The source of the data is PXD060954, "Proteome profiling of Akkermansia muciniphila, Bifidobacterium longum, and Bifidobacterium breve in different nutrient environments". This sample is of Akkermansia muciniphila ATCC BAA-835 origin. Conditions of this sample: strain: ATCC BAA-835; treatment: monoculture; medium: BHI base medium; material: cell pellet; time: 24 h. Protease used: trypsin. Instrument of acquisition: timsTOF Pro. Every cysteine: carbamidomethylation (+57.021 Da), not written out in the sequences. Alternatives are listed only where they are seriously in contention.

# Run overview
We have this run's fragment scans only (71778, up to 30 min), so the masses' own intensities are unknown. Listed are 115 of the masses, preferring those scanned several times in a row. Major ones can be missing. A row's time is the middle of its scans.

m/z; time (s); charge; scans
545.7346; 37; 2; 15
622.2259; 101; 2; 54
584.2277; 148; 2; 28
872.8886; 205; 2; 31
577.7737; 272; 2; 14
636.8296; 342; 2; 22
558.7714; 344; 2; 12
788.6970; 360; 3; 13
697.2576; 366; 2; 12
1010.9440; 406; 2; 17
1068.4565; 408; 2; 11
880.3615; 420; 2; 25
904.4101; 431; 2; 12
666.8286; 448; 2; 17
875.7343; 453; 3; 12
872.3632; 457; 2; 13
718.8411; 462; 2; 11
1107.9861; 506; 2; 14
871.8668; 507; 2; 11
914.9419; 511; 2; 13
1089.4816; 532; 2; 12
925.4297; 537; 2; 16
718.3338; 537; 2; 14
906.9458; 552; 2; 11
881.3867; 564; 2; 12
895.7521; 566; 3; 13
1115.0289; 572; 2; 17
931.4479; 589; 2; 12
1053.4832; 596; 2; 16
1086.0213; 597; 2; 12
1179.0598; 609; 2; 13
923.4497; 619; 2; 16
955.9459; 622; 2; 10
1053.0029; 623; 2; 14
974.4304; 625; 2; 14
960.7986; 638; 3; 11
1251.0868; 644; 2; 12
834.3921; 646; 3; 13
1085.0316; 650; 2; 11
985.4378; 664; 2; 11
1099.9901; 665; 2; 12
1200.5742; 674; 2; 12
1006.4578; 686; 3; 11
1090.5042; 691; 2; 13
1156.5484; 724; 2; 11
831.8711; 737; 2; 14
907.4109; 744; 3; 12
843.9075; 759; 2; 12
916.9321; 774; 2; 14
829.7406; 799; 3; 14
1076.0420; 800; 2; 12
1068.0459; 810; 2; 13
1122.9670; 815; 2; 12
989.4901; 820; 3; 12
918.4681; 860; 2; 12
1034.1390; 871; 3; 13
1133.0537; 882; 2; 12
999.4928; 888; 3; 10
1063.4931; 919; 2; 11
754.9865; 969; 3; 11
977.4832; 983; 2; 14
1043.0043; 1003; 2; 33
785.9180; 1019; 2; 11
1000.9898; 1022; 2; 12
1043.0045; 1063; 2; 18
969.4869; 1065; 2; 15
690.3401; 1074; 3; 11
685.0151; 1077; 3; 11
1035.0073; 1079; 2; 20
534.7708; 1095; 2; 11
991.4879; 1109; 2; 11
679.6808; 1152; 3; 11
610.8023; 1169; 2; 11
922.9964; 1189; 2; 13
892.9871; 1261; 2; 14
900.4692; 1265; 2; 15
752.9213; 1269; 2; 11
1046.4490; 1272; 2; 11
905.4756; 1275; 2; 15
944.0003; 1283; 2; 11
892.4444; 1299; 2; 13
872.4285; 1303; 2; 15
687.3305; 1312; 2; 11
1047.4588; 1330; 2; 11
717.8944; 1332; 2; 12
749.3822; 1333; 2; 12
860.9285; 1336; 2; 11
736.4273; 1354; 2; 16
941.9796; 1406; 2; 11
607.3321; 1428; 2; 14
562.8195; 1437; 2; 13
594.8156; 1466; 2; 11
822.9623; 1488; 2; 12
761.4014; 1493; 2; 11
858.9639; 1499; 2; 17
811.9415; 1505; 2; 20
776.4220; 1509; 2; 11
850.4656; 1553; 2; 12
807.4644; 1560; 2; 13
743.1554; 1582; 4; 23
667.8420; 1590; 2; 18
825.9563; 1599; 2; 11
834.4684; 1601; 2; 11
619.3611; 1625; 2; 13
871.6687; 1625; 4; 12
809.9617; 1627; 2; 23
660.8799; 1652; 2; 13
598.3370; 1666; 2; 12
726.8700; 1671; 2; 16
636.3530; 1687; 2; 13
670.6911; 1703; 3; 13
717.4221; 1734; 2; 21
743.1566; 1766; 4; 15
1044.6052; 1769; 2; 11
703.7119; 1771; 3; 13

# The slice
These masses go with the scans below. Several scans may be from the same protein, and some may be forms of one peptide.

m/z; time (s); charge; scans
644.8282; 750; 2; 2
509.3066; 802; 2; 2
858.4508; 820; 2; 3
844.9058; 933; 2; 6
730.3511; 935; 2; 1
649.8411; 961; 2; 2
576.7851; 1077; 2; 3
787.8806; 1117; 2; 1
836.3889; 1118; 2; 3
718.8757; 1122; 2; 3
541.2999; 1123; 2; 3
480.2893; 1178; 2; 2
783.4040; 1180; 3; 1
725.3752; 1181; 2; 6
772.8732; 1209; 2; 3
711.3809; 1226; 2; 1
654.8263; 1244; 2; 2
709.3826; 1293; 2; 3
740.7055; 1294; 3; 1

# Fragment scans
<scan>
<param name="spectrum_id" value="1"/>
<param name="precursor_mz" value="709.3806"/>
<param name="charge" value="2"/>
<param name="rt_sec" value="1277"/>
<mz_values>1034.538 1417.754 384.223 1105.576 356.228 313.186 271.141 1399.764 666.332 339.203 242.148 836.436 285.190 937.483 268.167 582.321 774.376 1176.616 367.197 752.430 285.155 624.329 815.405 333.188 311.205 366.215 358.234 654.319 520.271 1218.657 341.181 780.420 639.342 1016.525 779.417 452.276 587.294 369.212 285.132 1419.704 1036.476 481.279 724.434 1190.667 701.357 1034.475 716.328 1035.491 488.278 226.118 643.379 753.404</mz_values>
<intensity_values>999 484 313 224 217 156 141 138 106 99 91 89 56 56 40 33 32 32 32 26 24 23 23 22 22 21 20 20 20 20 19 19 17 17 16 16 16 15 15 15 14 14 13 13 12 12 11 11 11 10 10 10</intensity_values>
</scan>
Proposed sequence: LGAAAPTGLFWGTR
Certainty: 99%
Could also be: none found
Source protein: Beta-hexosaminidase Amuc_2136 (Amuc_2136, B2UPR7)
Assignments:
242.148  b3
271.141  internal-GAAA
285.190  a4
313.186  b4
333.188  y3
341.181  internal-AAPT
356.228  a5
366.215  b5-H2O
369.212  internal-PTGL
384.223  b5
481.279  b6
582.321  b7
624.329  y12^2
639.342  b8
666.332  y5
724.434  a9
752.430  b9
779.417  y6
836.436  y7
937.483  y8
1016.525  y9-H2O
1034.538  y9
1105.576  y10
1176.616  y11
1417.754  prec

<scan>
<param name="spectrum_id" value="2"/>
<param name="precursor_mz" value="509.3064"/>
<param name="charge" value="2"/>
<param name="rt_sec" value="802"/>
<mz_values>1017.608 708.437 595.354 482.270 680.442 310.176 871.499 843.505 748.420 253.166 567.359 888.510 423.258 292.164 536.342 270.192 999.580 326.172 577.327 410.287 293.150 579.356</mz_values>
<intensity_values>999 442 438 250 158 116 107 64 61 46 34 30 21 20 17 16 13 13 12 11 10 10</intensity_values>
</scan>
Proposed sequence: LRPDLIYK
Certainty: 99%
Could also be: none found
Source protein: Beta-hexosaminidase Amuc_2136 (Amuc_2136, B2UPR7)
Assignments:
253.166  b2-NH3
270.192  b2
292.164  y2-H2O
293.150  y2-NH3
310.176  y2
326.172  internal-PDL
423.258  y3
482.270  b4
536.342  y4
567.359  a5
595.354  b5
680.442  a6
708.437  b6
748.420  y6
843.505  a7
871.499  b7
1017.608  prec

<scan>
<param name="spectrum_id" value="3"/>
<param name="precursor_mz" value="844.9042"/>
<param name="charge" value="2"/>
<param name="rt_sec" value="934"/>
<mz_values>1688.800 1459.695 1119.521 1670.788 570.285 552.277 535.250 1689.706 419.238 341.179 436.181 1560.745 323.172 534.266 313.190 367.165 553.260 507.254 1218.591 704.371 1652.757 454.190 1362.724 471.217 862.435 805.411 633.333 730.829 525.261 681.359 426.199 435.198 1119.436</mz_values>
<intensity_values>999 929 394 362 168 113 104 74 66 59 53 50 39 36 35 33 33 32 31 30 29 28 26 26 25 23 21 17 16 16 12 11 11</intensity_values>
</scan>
Proposed sequence: QTPGSVPCGTAVDFPR
Certainty: 99%
Could also be: none found
Source protein: Beta-hexosaminidase Amuc_2136 (Amuc_2136, B2UPR7)
Assignments:
341.179  internal-PGSV
419.238  y3
454.190  b5-NH3
471.217  b5
534.266  y4
552.277  b6-H2O
553.260  b6-NH3
570.285  b6
633.333  y5
704.371  y6
805.411  y7
862.435  y8
1119.521  y10
1218.591  y11
1459.695  y14
1560.745  y15
1688.800  prec

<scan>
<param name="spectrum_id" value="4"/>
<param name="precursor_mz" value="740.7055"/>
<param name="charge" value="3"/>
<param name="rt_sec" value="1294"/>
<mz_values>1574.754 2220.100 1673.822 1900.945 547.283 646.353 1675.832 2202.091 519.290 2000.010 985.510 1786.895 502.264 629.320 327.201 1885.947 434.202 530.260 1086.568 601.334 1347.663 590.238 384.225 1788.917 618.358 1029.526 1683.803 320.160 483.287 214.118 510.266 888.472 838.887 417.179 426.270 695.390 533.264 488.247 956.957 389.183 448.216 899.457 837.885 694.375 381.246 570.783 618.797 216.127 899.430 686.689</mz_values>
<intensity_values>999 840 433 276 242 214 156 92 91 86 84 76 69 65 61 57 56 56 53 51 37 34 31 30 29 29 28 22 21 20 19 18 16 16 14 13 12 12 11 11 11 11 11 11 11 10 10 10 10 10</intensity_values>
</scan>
Proposed sequence: YGVNIVPEFDTPGHALSFTR
Certainty: 99%
Could also be: none found
Source protein: Beta-hexosaminidase Amuc_2136 (Amuc_2136, B2UPR7)
Assignments:
214.118  internal-VN
320.160  b3
327.201  internal-VNI
384.225  internal-GVNI
417.179  b4-NH3
426.270  internal-VNIV
434.202  b4
510.266  y4
519.290  a5
530.260  b5-NH3
547.283  b5
618.358  a6
629.320  b6-NH3
646.353  b6
694.375  y6
888.472  y8
985.510  y9
1086.568  y10
1574.754  y14
1673.822  y15
1786.895  y16
1900.945  y17
2000.010  y18
2220.100  prec

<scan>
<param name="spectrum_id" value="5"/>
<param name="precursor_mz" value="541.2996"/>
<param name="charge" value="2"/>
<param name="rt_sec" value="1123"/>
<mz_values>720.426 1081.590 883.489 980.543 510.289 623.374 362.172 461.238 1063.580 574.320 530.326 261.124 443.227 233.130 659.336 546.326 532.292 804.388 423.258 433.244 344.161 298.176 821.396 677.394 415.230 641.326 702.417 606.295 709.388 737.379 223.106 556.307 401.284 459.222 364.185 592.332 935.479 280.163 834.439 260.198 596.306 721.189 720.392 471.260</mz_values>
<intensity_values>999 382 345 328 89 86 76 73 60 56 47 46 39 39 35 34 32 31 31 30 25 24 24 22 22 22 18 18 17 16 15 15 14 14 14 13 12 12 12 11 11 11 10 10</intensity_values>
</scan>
Proposed sequence: TPYPLSYLK
Certainty: 99%
Could also be: none found
Source protein: Beta-hexosaminidase Amuc_2136 (Amuc_2136, B2UPR7)
Assignments:
260.198  y2
261.124  internal-PY
280.163  internal-PLS-H2O
298.176  internal-PLS
344.161  b3-H2O
362.172  b3
364.185  internal-LSY
423.258  y3
433.244  y7-H2O^2
459.222  b4
461.238  internal-YPLS
471.260  internal-PYPL
510.289  y4
532.292  prec-H2O^2
574.320  internal-PLSYL
623.374  y5
641.326  b6-H2O
659.336  b6
702.417  y6-H2O
720.426  y6
804.388  b7-H2O
883.489  y7
935.479  b8
980.543  y8
1081.590  prec

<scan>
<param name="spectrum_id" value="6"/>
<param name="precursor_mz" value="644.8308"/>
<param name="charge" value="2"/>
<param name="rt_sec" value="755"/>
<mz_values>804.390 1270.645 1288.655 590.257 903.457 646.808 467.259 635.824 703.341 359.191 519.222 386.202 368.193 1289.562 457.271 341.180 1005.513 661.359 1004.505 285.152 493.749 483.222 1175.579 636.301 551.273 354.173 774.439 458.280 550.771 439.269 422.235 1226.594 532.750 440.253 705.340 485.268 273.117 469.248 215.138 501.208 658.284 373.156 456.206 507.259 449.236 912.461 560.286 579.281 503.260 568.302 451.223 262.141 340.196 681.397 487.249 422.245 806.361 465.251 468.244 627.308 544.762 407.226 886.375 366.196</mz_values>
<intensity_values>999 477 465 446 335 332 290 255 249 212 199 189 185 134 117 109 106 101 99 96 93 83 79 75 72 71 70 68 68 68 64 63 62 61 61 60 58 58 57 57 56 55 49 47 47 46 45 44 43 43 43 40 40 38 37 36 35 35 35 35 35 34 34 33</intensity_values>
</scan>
Proposed sequence: LGNTVTIACPDK
Certainty: 99%
Could also be: none found
Source protein: Beta-hexosaminidase Amuc_2136 (Amuc_2136, B2UPR7)
Assignments:
215.138  internal-TI
262.141  y2
273.117  internal-GNT
285.152  b3
341.180  y3-H2O
359.191  y3
368.193  b4-H2O
386.202  b4
467.259  b5-H2O
468.244  b5-NH3
485.268  b5
493.749  y9-H2O^2
501.208  y4-H2O
519.222  y4
550.771  y10-H2O^2
551.273  y10-H2O^2+i
568.302  b6-H2O
579.281  y11-H2O^2
590.257  y5
635.824  prec-H2O^2
681.397  b7-H2O
703.341  y6
804.390  y7
903.457  y8
912.461  b9-H2O
1004.505  y9
1005.513  y9+i
1175.579  y11
1288.655  prec

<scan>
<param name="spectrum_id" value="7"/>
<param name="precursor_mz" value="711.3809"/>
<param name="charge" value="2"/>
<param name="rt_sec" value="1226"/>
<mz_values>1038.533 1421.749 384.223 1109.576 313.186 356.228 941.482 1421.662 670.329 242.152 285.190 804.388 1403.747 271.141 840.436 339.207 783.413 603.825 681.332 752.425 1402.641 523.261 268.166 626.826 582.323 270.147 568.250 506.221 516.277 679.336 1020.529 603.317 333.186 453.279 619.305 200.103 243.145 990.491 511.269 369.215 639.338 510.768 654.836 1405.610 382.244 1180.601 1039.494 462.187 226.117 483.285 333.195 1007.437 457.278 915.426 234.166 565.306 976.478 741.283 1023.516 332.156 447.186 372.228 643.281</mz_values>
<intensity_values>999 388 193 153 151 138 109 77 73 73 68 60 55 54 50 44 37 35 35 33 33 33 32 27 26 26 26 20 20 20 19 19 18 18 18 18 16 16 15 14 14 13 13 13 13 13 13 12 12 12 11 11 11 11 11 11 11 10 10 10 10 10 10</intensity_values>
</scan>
Relative to scan 1, the neutral mass is about 4.00 Da heavier. Recurring here: that scan's b3, b4, b5, b7, b8, b9 and y3. Moved by the same mass: that scan's y5 to 670.329, y6 to 783.413, y7 to 840.436, y8 to 941.482, y9 to 1038.533.
Proposed sequence: LGAAAPTGLFW(+3.99)GTR
Certainty: 90%
Could also be: none found
Source protein: Beta-hexosaminidase Amuc_2136 (Amuc_2136, B2UPR7)
Assignments:
200.103  internal-GAA
242.152  b3
270.147  internal-APT
271.141  internal-GAAA
285.190  a4
313.186  b4
333.186  y3
356.228  a5
369.215  internal-PTGL
384.223  b5
510.768  y9-H2O^2
511.269  y9-H2O^2+i
516.277  internal-PTGLF
523.261  y4
582.323  b7
639.338  b8
654.836  y13^2
670.329  y5
752.425  b9
783.413  y6
840.436  y7
941.482  y8
1020.529  y9-H2O
1038.533  y9
1109.576  y10
1180.601  y11
1421.749  prec

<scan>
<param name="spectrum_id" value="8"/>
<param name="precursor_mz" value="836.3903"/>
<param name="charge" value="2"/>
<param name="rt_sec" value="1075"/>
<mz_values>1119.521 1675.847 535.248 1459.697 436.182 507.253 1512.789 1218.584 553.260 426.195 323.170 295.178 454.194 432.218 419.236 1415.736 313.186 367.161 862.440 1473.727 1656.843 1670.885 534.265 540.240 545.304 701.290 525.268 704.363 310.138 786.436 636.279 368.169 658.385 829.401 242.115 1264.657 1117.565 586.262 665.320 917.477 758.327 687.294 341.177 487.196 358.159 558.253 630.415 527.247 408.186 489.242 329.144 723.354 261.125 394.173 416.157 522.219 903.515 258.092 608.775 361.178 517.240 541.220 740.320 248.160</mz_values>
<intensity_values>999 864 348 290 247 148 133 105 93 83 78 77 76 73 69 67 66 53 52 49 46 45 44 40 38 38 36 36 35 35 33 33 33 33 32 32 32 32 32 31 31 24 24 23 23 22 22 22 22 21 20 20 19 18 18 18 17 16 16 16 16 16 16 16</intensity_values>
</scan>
Relative to scan 3, the neutral mass is about 17.03 Da lighter. Shared peaks include scan 3's y3, y4, y8, y10, y11 and y14. Shifted by that mass: that scan's b5 to 454.194, b6 to 553.260.
Proposed sequence: (-17.03)-QTPGSVPCGTAVDFPR
Certainty: 99%
Could also be: none found
Source protein: Beta-hexosaminidase Amuc_2136 (Amuc_2136, B2UPR7)
Assignments:
242.115  internal-PGS
258.092  internal-PC
310.138  b3
367.161  b4
416.157  internal-PCGT
419.236  y3
426.195  a5
436.182  b5-H2O
454.194  b5
487.196  internal-PCGTA
517.240  y4-NH3
525.268  a6
534.265  y4
535.248  b6-H2O
553.260  b6
586.262  internal-PCGTAV
862.440  y8
1119.521  y10
1218.584  y11
1459.697  y14

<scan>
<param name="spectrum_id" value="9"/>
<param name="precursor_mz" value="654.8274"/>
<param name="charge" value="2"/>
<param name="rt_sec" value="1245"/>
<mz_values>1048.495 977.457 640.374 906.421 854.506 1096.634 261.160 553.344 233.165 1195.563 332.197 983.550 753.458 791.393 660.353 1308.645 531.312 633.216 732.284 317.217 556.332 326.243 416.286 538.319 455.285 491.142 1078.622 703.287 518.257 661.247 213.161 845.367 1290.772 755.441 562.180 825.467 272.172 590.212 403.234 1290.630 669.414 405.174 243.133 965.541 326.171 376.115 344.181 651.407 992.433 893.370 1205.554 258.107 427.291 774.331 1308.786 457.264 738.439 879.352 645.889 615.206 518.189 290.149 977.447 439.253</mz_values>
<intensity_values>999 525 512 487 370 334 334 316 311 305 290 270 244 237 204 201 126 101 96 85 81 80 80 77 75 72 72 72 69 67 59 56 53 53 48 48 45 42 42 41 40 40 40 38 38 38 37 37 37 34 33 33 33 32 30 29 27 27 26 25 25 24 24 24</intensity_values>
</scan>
Proposed sequence: LFAADMEDVLGK
Certainty: 99%
Could also be: none found
Source protein: Beta-hexosaminidase Amuc_2136 (Amuc_2136, B2UPR7)
Assignments:
233.165  a2
258.107  internal-AAD
261.160  b2
290.149  internal-FAA
317.217  y3
332.197  b3
376.115  internal-DME
403.234  b4
405.174  internal-FAAD
416.286  y4
491.142  internal-DMED
518.257  b5
531.312  y5
660.353  y6
791.393  y7
893.370  b8
906.421  y8
977.457  y9
992.433  b9
1048.495  y10
1195.563  y11
1308.645  prec
Apparently also in the isolation window: VILETLSPLAPR (2+, m/z 654.89): b2 213.161, y2 272.172, b3 326.243, b4 455.285, y5 553.344, b5 556.332, y6 640.374, b6 669.414, y7 753.458, y8 854.506, y9 983.550, y10 1096.634

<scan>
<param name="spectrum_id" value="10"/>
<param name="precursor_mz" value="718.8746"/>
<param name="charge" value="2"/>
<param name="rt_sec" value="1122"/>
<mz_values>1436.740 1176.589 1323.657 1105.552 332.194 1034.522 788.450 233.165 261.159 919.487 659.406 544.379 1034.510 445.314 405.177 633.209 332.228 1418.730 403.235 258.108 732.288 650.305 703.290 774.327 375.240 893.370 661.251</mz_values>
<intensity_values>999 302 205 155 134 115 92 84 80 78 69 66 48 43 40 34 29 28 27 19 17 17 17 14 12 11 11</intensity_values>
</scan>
Compared with scan 9, the neutral mass is about 128.09 Da heavier. Recurring here: scan 9's b2, b3, b4 and b8. Shifted by that mass: scan 9's y3 to 445.314 (y4 here), y4 to 544.379 (y5 here), y5 to 659.406 (y6 here), y6 to 788.450 (y7 here), y7 to 919.487 (y8 here).
Proposed sequence: LFAADMEDVLGKK
Certainty: 99%
Could also be: none found
Source protein: Beta-hexosaminidase Amuc_2136 (Amuc_2136, B2UPR7)
Assignments:
233.165  a2
258.108  internal-AAD
261.159  b2
332.194  b3
332.228  y3
375.240  a4
403.235  b4
405.177  internal-FAAD
445.314  y4
544.379  y5
659.406  y6
788.450  y7
893.370  b8
919.487  y8
1034.522  y9
1105.552  y10
1176.589  y11
1323.657  y12
1436.740  prec

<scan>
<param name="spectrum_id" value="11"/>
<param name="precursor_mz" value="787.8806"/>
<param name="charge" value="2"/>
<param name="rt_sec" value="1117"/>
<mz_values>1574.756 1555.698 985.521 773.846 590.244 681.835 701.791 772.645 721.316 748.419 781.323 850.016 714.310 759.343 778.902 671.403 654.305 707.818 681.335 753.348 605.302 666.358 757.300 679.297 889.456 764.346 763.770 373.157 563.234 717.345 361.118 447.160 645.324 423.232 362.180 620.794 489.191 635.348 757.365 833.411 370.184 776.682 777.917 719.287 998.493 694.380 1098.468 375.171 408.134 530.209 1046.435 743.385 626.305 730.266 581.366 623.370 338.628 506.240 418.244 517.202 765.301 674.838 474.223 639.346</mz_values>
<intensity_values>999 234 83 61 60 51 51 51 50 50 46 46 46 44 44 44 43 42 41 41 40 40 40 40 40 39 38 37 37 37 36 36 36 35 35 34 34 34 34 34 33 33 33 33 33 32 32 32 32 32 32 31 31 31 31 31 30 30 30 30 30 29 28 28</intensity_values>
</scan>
Proposed sequence: PEFDTPGHALSFTR
Certainty: 45%
Could also be: none found
Source protein: Beta-hexosaminidase Amuc_2136 (Amuc_2136, B2UPR7), if the peptide is right
Assignments:
423.232  y3
489.191  b4
590.244  b5
674.838  y12^2
694.380  y6
985.521  y9
1574.756  prec

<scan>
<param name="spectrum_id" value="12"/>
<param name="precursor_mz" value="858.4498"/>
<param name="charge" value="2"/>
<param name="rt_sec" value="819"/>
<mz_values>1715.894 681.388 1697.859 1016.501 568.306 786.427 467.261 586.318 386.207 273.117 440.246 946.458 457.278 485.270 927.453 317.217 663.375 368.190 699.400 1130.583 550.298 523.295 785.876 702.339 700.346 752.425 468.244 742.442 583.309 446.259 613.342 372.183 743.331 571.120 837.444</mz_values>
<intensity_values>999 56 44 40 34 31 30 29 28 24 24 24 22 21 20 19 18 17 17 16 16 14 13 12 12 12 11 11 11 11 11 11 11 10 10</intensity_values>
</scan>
Against scan 6, this peptide measures about 427.24 Da heavier. Recurring here: scan 6's b5. Moved by the same mass: that scan's y3 to 786.427 (y7 here), y4 to 946.458 (y8 here), y6 to 1130.583 (y10 here).
Proposed sequence: LGNTVTIACPDKELGK
Certainty: 99%
Could also be: none found
Source protein: Beta-hexosaminidase Amuc_2136 (Amuc_2136, B2UPR7)
Assignments:
273.117  internal-GNT
317.217  y3
368.190  b4-H2O
372.183  internal-GNTV
446.259  y4
457.278  a5
467.261  b5-H2O
468.244  b5-NH3
485.270  b5
568.306  b6-H2O
583.309  internal-PDKEL
586.318  b6
681.388  b7-H2O
699.400  b7
700.346  b13^2
752.425  b8-H2O
786.427  y7
946.458  y8
1130.583  y10
1715.894  prec

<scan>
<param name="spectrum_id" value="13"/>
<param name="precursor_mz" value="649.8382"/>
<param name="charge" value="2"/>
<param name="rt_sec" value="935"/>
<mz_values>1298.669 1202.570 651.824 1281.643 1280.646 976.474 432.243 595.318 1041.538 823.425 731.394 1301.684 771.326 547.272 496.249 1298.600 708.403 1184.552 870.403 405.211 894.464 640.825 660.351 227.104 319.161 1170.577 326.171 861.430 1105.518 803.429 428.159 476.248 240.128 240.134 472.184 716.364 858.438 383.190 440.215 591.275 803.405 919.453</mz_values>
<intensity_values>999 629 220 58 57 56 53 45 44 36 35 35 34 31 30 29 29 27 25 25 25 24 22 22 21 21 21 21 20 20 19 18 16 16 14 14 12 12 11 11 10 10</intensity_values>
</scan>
Proposed sequence: KEFADLVSYAR
Certainty: 90%
Could also be: none found
Source protein: Beta-hexosaminidase Amuc_2136 (Amuc_2136, B2UPR7)
Assignments:
240.134  b2-H2O
405.211  b3
476.248  b4
496.249  y4
591.275  b5
595.318  y5
708.403  y6
803.429  b7
823.425  y7
894.464  y8
1041.538  y9
1170.577  y10
1298.669  prec

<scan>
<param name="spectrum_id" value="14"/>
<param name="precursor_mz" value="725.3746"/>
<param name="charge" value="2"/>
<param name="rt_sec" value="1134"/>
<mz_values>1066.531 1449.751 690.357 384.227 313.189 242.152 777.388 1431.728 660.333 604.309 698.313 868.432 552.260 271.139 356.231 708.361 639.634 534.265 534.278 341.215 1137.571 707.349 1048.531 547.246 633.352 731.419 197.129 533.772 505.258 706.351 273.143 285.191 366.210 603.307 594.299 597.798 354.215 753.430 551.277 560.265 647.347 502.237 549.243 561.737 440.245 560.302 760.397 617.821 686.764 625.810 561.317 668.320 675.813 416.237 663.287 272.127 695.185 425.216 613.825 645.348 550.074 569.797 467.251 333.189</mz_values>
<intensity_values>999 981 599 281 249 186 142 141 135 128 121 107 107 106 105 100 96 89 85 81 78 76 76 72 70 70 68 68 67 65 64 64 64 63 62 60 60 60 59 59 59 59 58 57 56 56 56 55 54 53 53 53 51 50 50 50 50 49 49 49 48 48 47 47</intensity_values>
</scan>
Proposed sequence: LGAAAPTGLFW(+31.99)GTR
Certainty: 35%
Could also be: none found
Source protein: Beta-hexosaminidase Amuc_2136 (Amuc_2136, B2UPR7), if the peptide is right
Assignments:
242.152  b3
271.139  internal-GAAA
285.191  a4
313.189  b4
333.189  y3
356.231  a5
366.210  b5-H2O
384.227  b5
533.772  y9^2
534.278  y9^2+i
660.333  y13-NH3^2
698.313  y5
868.432  y7
1048.531  y9-H2O
1066.531  y9
1137.571  y10
1449.751  prec

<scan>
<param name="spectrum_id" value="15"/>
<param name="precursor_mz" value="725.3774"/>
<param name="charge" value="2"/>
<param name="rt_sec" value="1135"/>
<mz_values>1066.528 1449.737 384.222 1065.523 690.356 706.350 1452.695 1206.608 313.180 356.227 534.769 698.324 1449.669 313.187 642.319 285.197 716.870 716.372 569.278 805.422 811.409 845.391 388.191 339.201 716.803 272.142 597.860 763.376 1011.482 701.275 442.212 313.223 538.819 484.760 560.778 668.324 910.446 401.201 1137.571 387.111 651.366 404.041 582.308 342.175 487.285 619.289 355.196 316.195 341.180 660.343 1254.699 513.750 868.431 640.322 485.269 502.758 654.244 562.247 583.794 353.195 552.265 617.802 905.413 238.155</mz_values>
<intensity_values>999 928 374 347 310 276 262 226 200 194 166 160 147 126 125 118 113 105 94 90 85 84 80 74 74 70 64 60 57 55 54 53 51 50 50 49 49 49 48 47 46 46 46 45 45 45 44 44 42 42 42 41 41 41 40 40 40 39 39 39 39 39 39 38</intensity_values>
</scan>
Proposed sequence: LGAAAPTGLFW(+31.99)GTR
Certainty: 35%
Could also be: none found
Source protein: Beta-hexosaminidase Amuc_2136 (Amuc_2136, B2UPR7), if the peptide is right
Assignments:
313.187  b4
341.180  internal-AAPT
356.227  a5
384.222  b5
560.778  y10-NH3^2
640.322  y12^2
698.324  y5
716.372  prec-H2O^2
716.870  prec-NH3^2
811.409  y6
868.431  y7
1066.528  y9
1137.571  y10
1449.737  prec

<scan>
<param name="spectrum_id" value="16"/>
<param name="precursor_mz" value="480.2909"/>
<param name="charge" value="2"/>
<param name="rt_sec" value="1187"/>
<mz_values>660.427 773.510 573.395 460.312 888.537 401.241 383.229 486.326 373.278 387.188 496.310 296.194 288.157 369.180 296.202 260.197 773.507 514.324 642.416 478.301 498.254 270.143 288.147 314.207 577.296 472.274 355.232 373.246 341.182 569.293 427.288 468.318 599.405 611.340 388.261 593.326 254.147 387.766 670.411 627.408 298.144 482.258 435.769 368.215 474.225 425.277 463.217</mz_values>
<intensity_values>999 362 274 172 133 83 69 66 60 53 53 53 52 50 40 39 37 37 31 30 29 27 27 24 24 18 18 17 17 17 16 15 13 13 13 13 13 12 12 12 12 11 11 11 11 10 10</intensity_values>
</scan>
Proposed sequence: ADISLSLLK
Certainty: 99%
Could also be: none found
Source protein: Beta-hexosaminidase Amuc_2136 (Amuc_2136, B2UPR7)
Assignments:
260.197  y2
270.143  internal-SLS-H2O
288.157  internal-SLS
296.194  internal-ISL-H2O
314.207  internal-ISL
369.180  b4-H2O
373.278  y3
387.188  b4
401.241  internal-ISLS
427.288  internal-LSLL
435.769  y8-H2O^2
460.312  y4
482.258  b5-H2O
569.293  b6-H2O
573.395  y5
642.416  y6-H2O
660.427  y6
773.510  y7
888.537  y8

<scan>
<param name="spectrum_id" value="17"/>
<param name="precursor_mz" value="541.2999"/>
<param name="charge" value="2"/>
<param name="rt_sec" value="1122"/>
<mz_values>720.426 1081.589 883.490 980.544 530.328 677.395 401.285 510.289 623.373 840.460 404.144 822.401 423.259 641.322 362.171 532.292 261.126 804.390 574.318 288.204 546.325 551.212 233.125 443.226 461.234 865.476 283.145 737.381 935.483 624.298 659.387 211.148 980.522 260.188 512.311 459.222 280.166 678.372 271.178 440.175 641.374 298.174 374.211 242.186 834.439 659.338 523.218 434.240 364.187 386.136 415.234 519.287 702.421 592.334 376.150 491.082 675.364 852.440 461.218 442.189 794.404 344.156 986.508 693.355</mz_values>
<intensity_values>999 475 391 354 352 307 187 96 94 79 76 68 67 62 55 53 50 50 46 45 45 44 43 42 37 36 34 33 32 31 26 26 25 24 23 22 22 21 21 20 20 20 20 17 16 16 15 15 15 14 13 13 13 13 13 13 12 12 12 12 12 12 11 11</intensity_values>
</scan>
The same precursor as scan 5 and at about the same time. The peaks in common include that scan's b6, b8, y3, y4, y5, y6, y7 and y8.
Proposed sequence: TPYPLSYLK
Certainty: 99%
Could also be: none found
Source protein: Beta-hexosaminidase Amuc_2136 (Amuc_2136, B2UPR7)
Assignments:
242.186  y2-H2O
280.166  internal-PLS-H2O
298.174  internal-PLS
344.156  b3-H2O
362.171  b3
364.187  internal-LSY
423.259  y3
459.222  b4
510.289  y4
532.292  prec-H2O^2
574.318  internal-PLSYL
623.373  y5
641.322  b6-H2O
659.338  b6
702.421  y6-H2O
720.426  y6
794.404  a7
804.390  b7-H2O
822.401  b7
865.476  y7-H2O
883.490  y7
935.483  b8
980.544  y8
1081.589  prec

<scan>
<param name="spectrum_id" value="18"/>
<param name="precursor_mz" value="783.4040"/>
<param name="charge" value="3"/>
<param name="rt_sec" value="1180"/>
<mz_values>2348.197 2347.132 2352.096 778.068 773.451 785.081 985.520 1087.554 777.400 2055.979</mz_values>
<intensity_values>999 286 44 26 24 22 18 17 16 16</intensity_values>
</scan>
Proposed sequence: KYGVNIVPEFDTPGHALSFTR
Certainty: 60%
Could also be: none found
Source protein: Beta-hexosaminidase Amuc_2136 (Amuc_2136, B2UPR7), if the peptide is right
Assignments:
777.400  prec-H2O^3
985.520  y9
1087.554  b20^2
2055.979  b19-NH3
2348.197  prec

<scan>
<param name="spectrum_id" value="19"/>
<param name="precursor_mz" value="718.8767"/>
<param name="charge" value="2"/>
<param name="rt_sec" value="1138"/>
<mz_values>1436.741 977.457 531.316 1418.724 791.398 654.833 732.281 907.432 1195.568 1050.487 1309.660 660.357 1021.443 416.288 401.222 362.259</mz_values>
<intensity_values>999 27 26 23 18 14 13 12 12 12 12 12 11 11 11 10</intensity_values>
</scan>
Compared with scan 9, this peptide measures about 128.10 Da heavier. Shared peaks include that scan's y4, y5, y6, y7, y9 and y11.
Proposed sequence: KLFAADMEDVLGK
Certainty: 90%
Could also be: none found
Source protein: Beta-hexosaminidase Amuc_2136 (Amuc_2136, B2UPR7)
Assignments:
416.288  y4
531.316  y5
654.833  y12^2
660.357  y6
791.398  y7
977.457  y9
1195.568  y11
1436.741  prec

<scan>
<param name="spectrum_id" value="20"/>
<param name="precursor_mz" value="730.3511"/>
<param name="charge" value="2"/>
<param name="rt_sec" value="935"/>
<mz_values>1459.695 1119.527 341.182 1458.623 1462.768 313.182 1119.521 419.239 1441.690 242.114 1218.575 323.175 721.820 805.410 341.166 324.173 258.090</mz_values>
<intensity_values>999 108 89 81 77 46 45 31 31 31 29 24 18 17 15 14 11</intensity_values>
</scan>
Relative to scan 3, this peptide measures about 229.11 Da lighter. The peaks in common include that scan's y3, y7, y10 and y11. Moved by the same mass: scan 3's b5 to 242.114 (b3 here), b6 to 341.182 (b4 here).
Proposed sequence: PGSVPCGTAVDFPR
Certainty: 90%
Could also be: none found
Source protein: Beta-hexosaminidase Amuc_2136 (Amuc_2136, B2UPR7)
Assignments:
242.114  b3
323.175  b4-H2O
341.182  b4
419.239  y3
805.410  y7
1119.527  y10
1218.575  y11
1459.695  prec

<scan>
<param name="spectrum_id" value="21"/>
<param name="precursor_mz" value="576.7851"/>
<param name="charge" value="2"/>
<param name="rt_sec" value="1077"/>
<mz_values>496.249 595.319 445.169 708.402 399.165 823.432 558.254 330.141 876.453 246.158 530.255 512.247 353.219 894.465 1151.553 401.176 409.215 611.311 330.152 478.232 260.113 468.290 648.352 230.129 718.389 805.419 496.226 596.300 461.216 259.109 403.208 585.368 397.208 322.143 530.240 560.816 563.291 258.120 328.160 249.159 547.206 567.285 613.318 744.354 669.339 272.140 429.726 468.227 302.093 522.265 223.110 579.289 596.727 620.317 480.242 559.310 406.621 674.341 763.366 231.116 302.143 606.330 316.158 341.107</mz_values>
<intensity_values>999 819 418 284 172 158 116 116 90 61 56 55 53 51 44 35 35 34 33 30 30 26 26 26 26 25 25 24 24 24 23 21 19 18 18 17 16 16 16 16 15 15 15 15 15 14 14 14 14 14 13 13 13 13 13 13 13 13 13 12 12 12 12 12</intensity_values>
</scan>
Against scan 13, the neutral mass is about 146.11 Da lighter. Recurring here: scan 13's y4, y5, y6, y7 and y8. Shifted by that mass: that scan's b3 to 259.109 (b2 here), b4 to 330.141 (b3 here), b5 to 445.169 (b4 here).
Proposed sequence: (-18.01)-EFADLVSYAR
Certainty: 75%
Could also be: none found
Source protein: Beta-hexosaminidase Amuc_2136 (Amuc_2136, B2UPR7), if the peptide is right
Assignments:
231.116  a2
246.158  y2
259.109  b2
330.141  b3
403.208  y7-H2O^2
409.215  y3
445.169  b4
478.232  y4-H2O
496.249  y4
530.255  a5
558.254  b5
595.319  y5
708.402  y6
744.354  b7
805.419  y7-H2O
823.432  y7
876.453  y8-H2O
894.465  y8

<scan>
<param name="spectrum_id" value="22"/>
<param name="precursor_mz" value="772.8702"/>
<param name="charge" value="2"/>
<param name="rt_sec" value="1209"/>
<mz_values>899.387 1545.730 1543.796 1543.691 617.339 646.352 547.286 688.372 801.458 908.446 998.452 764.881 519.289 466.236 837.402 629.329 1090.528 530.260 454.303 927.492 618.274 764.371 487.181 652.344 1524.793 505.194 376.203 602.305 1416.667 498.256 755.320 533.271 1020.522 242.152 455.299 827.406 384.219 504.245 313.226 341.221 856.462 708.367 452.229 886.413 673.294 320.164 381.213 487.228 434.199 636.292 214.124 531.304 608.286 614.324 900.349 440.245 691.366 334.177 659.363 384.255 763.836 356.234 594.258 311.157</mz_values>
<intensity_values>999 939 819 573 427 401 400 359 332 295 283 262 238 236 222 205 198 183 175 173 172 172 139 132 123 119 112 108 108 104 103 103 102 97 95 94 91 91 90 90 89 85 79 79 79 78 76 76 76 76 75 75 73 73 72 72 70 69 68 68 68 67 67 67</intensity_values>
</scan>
Against scan 4, this peptide measures about 675.37 Da lighter. Recurring here: that scan's b3, b4, b5 and b6. Moved by the same mass: that scan's y14 to 899.387 (y8 here), y15 to 998.452 (y9 here).
Proposed sequence: YGVNIVPEFDTPGH
Certainty: 85%
Could also be: none found
Source protein: Beta-hexosaminidase Amuc_2136 (Amuc_2136, B2UPR7)
Assignments:
320.164  b3
434.199  b4
519.289  a5
530.260  b5-NH3
547.286  b5
629.329  b6-NH3
646.352  b6
673.294  y6
764.371  prec-NH3^2
899.387  y8
998.452  y9

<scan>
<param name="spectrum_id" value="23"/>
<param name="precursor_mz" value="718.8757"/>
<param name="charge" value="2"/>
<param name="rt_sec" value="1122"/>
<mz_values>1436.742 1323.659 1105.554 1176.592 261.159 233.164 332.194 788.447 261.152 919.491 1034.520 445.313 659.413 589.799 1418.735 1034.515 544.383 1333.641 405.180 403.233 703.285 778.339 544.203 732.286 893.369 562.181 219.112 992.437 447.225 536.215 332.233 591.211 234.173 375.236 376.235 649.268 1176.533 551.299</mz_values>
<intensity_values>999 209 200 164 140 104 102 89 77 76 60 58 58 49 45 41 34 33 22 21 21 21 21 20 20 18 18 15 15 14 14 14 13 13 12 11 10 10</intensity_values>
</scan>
The same precursor as scan 10 and at about the same time. The peaks in common include scan 10's y5, y6, y7, y8, y9, y10, y11 and y12.
Proposed sequence: LFAADMEDVLGKK
Certainty: 99%
Could also be: none found
Source protein: Beta-hexosaminidase Amuc_2136 (Amuc_2136, B2UPR7)
Assignments:
219.112  internal-FA
233.164  a2
261.159  b2
332.194  b3
375.236  a4
403.233  b4
445.313  y4
544.383  y5
659.413  y6
778.339  b7
788.447  y7
893.369  b8
919.491  y8
992.437  b9
1034.520  y9
1105.554  y10
1176.592  y11
1323.659  y12
1436.742  prec

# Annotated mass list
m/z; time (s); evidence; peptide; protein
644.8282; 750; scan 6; LGNTVTIACPDK; Amuc_2136
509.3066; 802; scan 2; LRPDLIYK; Amuc_2136
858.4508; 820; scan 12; LGNTVTIACPDKELGK; Amuc_2136
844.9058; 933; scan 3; QTPGSVPCGTAVDFPR; Amuc_2136
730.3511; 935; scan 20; PGSVPCGTAVDFPR; Amuc_2136
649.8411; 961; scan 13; KEFADLVSYAR; Amuc_2136
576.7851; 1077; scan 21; (-18.01)-EFADLVSYAR (uncertain); Amuc_2136, if the peptide is right
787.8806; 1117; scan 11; PEFDTPGHALSFTR (only a guess); Amuc_2136, if the peptide is right
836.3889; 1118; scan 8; (-17.03)-QTPGSVPCGTAVDFPR; Amuc_2136
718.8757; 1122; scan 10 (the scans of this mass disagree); LFAADMEDVLGKK; Amuc_2136
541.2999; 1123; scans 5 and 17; TPYPLSYLK; Amuc_2136
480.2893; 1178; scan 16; ADISLSLLK; Amuc_2136
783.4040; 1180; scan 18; KYGVNIVPEFDTPGHALSFTR (uncertain); Amuc_2136, if the peptide is right
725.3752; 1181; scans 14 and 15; LGAAAPTGLFW(+31.99)GTR (only a guess); Amuc_2136, if the peptide is right
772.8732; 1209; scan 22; YGVNIVPEFDTPGH; Amuc_2136
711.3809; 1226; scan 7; LGAAAPTGLFW(+3.99)GTR; Amuc_2136
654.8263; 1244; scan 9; LFAADMEDVLGK; Amuc_2136
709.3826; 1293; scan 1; LGAAAPTGLFWGTR; Amuc_2136
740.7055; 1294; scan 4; YGVNIVPEFDTPGHALSFTR; Amuc_2136

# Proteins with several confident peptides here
- Scans 1, 2, 3, 4, 5, 6, 7, 8, 9, 10, 12, 13, 16, 17, 19, 20, 22 and 23: 14 peptides of Beta-hexosaminidase Amuc_2136 (Amuc_2136, B2UPR7). These scans cover residues 129-157, 167-175, 195-208, 216-231, 244-252, 319-329 and 331-358 of its 756 residues. Scans 11, 14, 15, 18 and 21 may belong here too.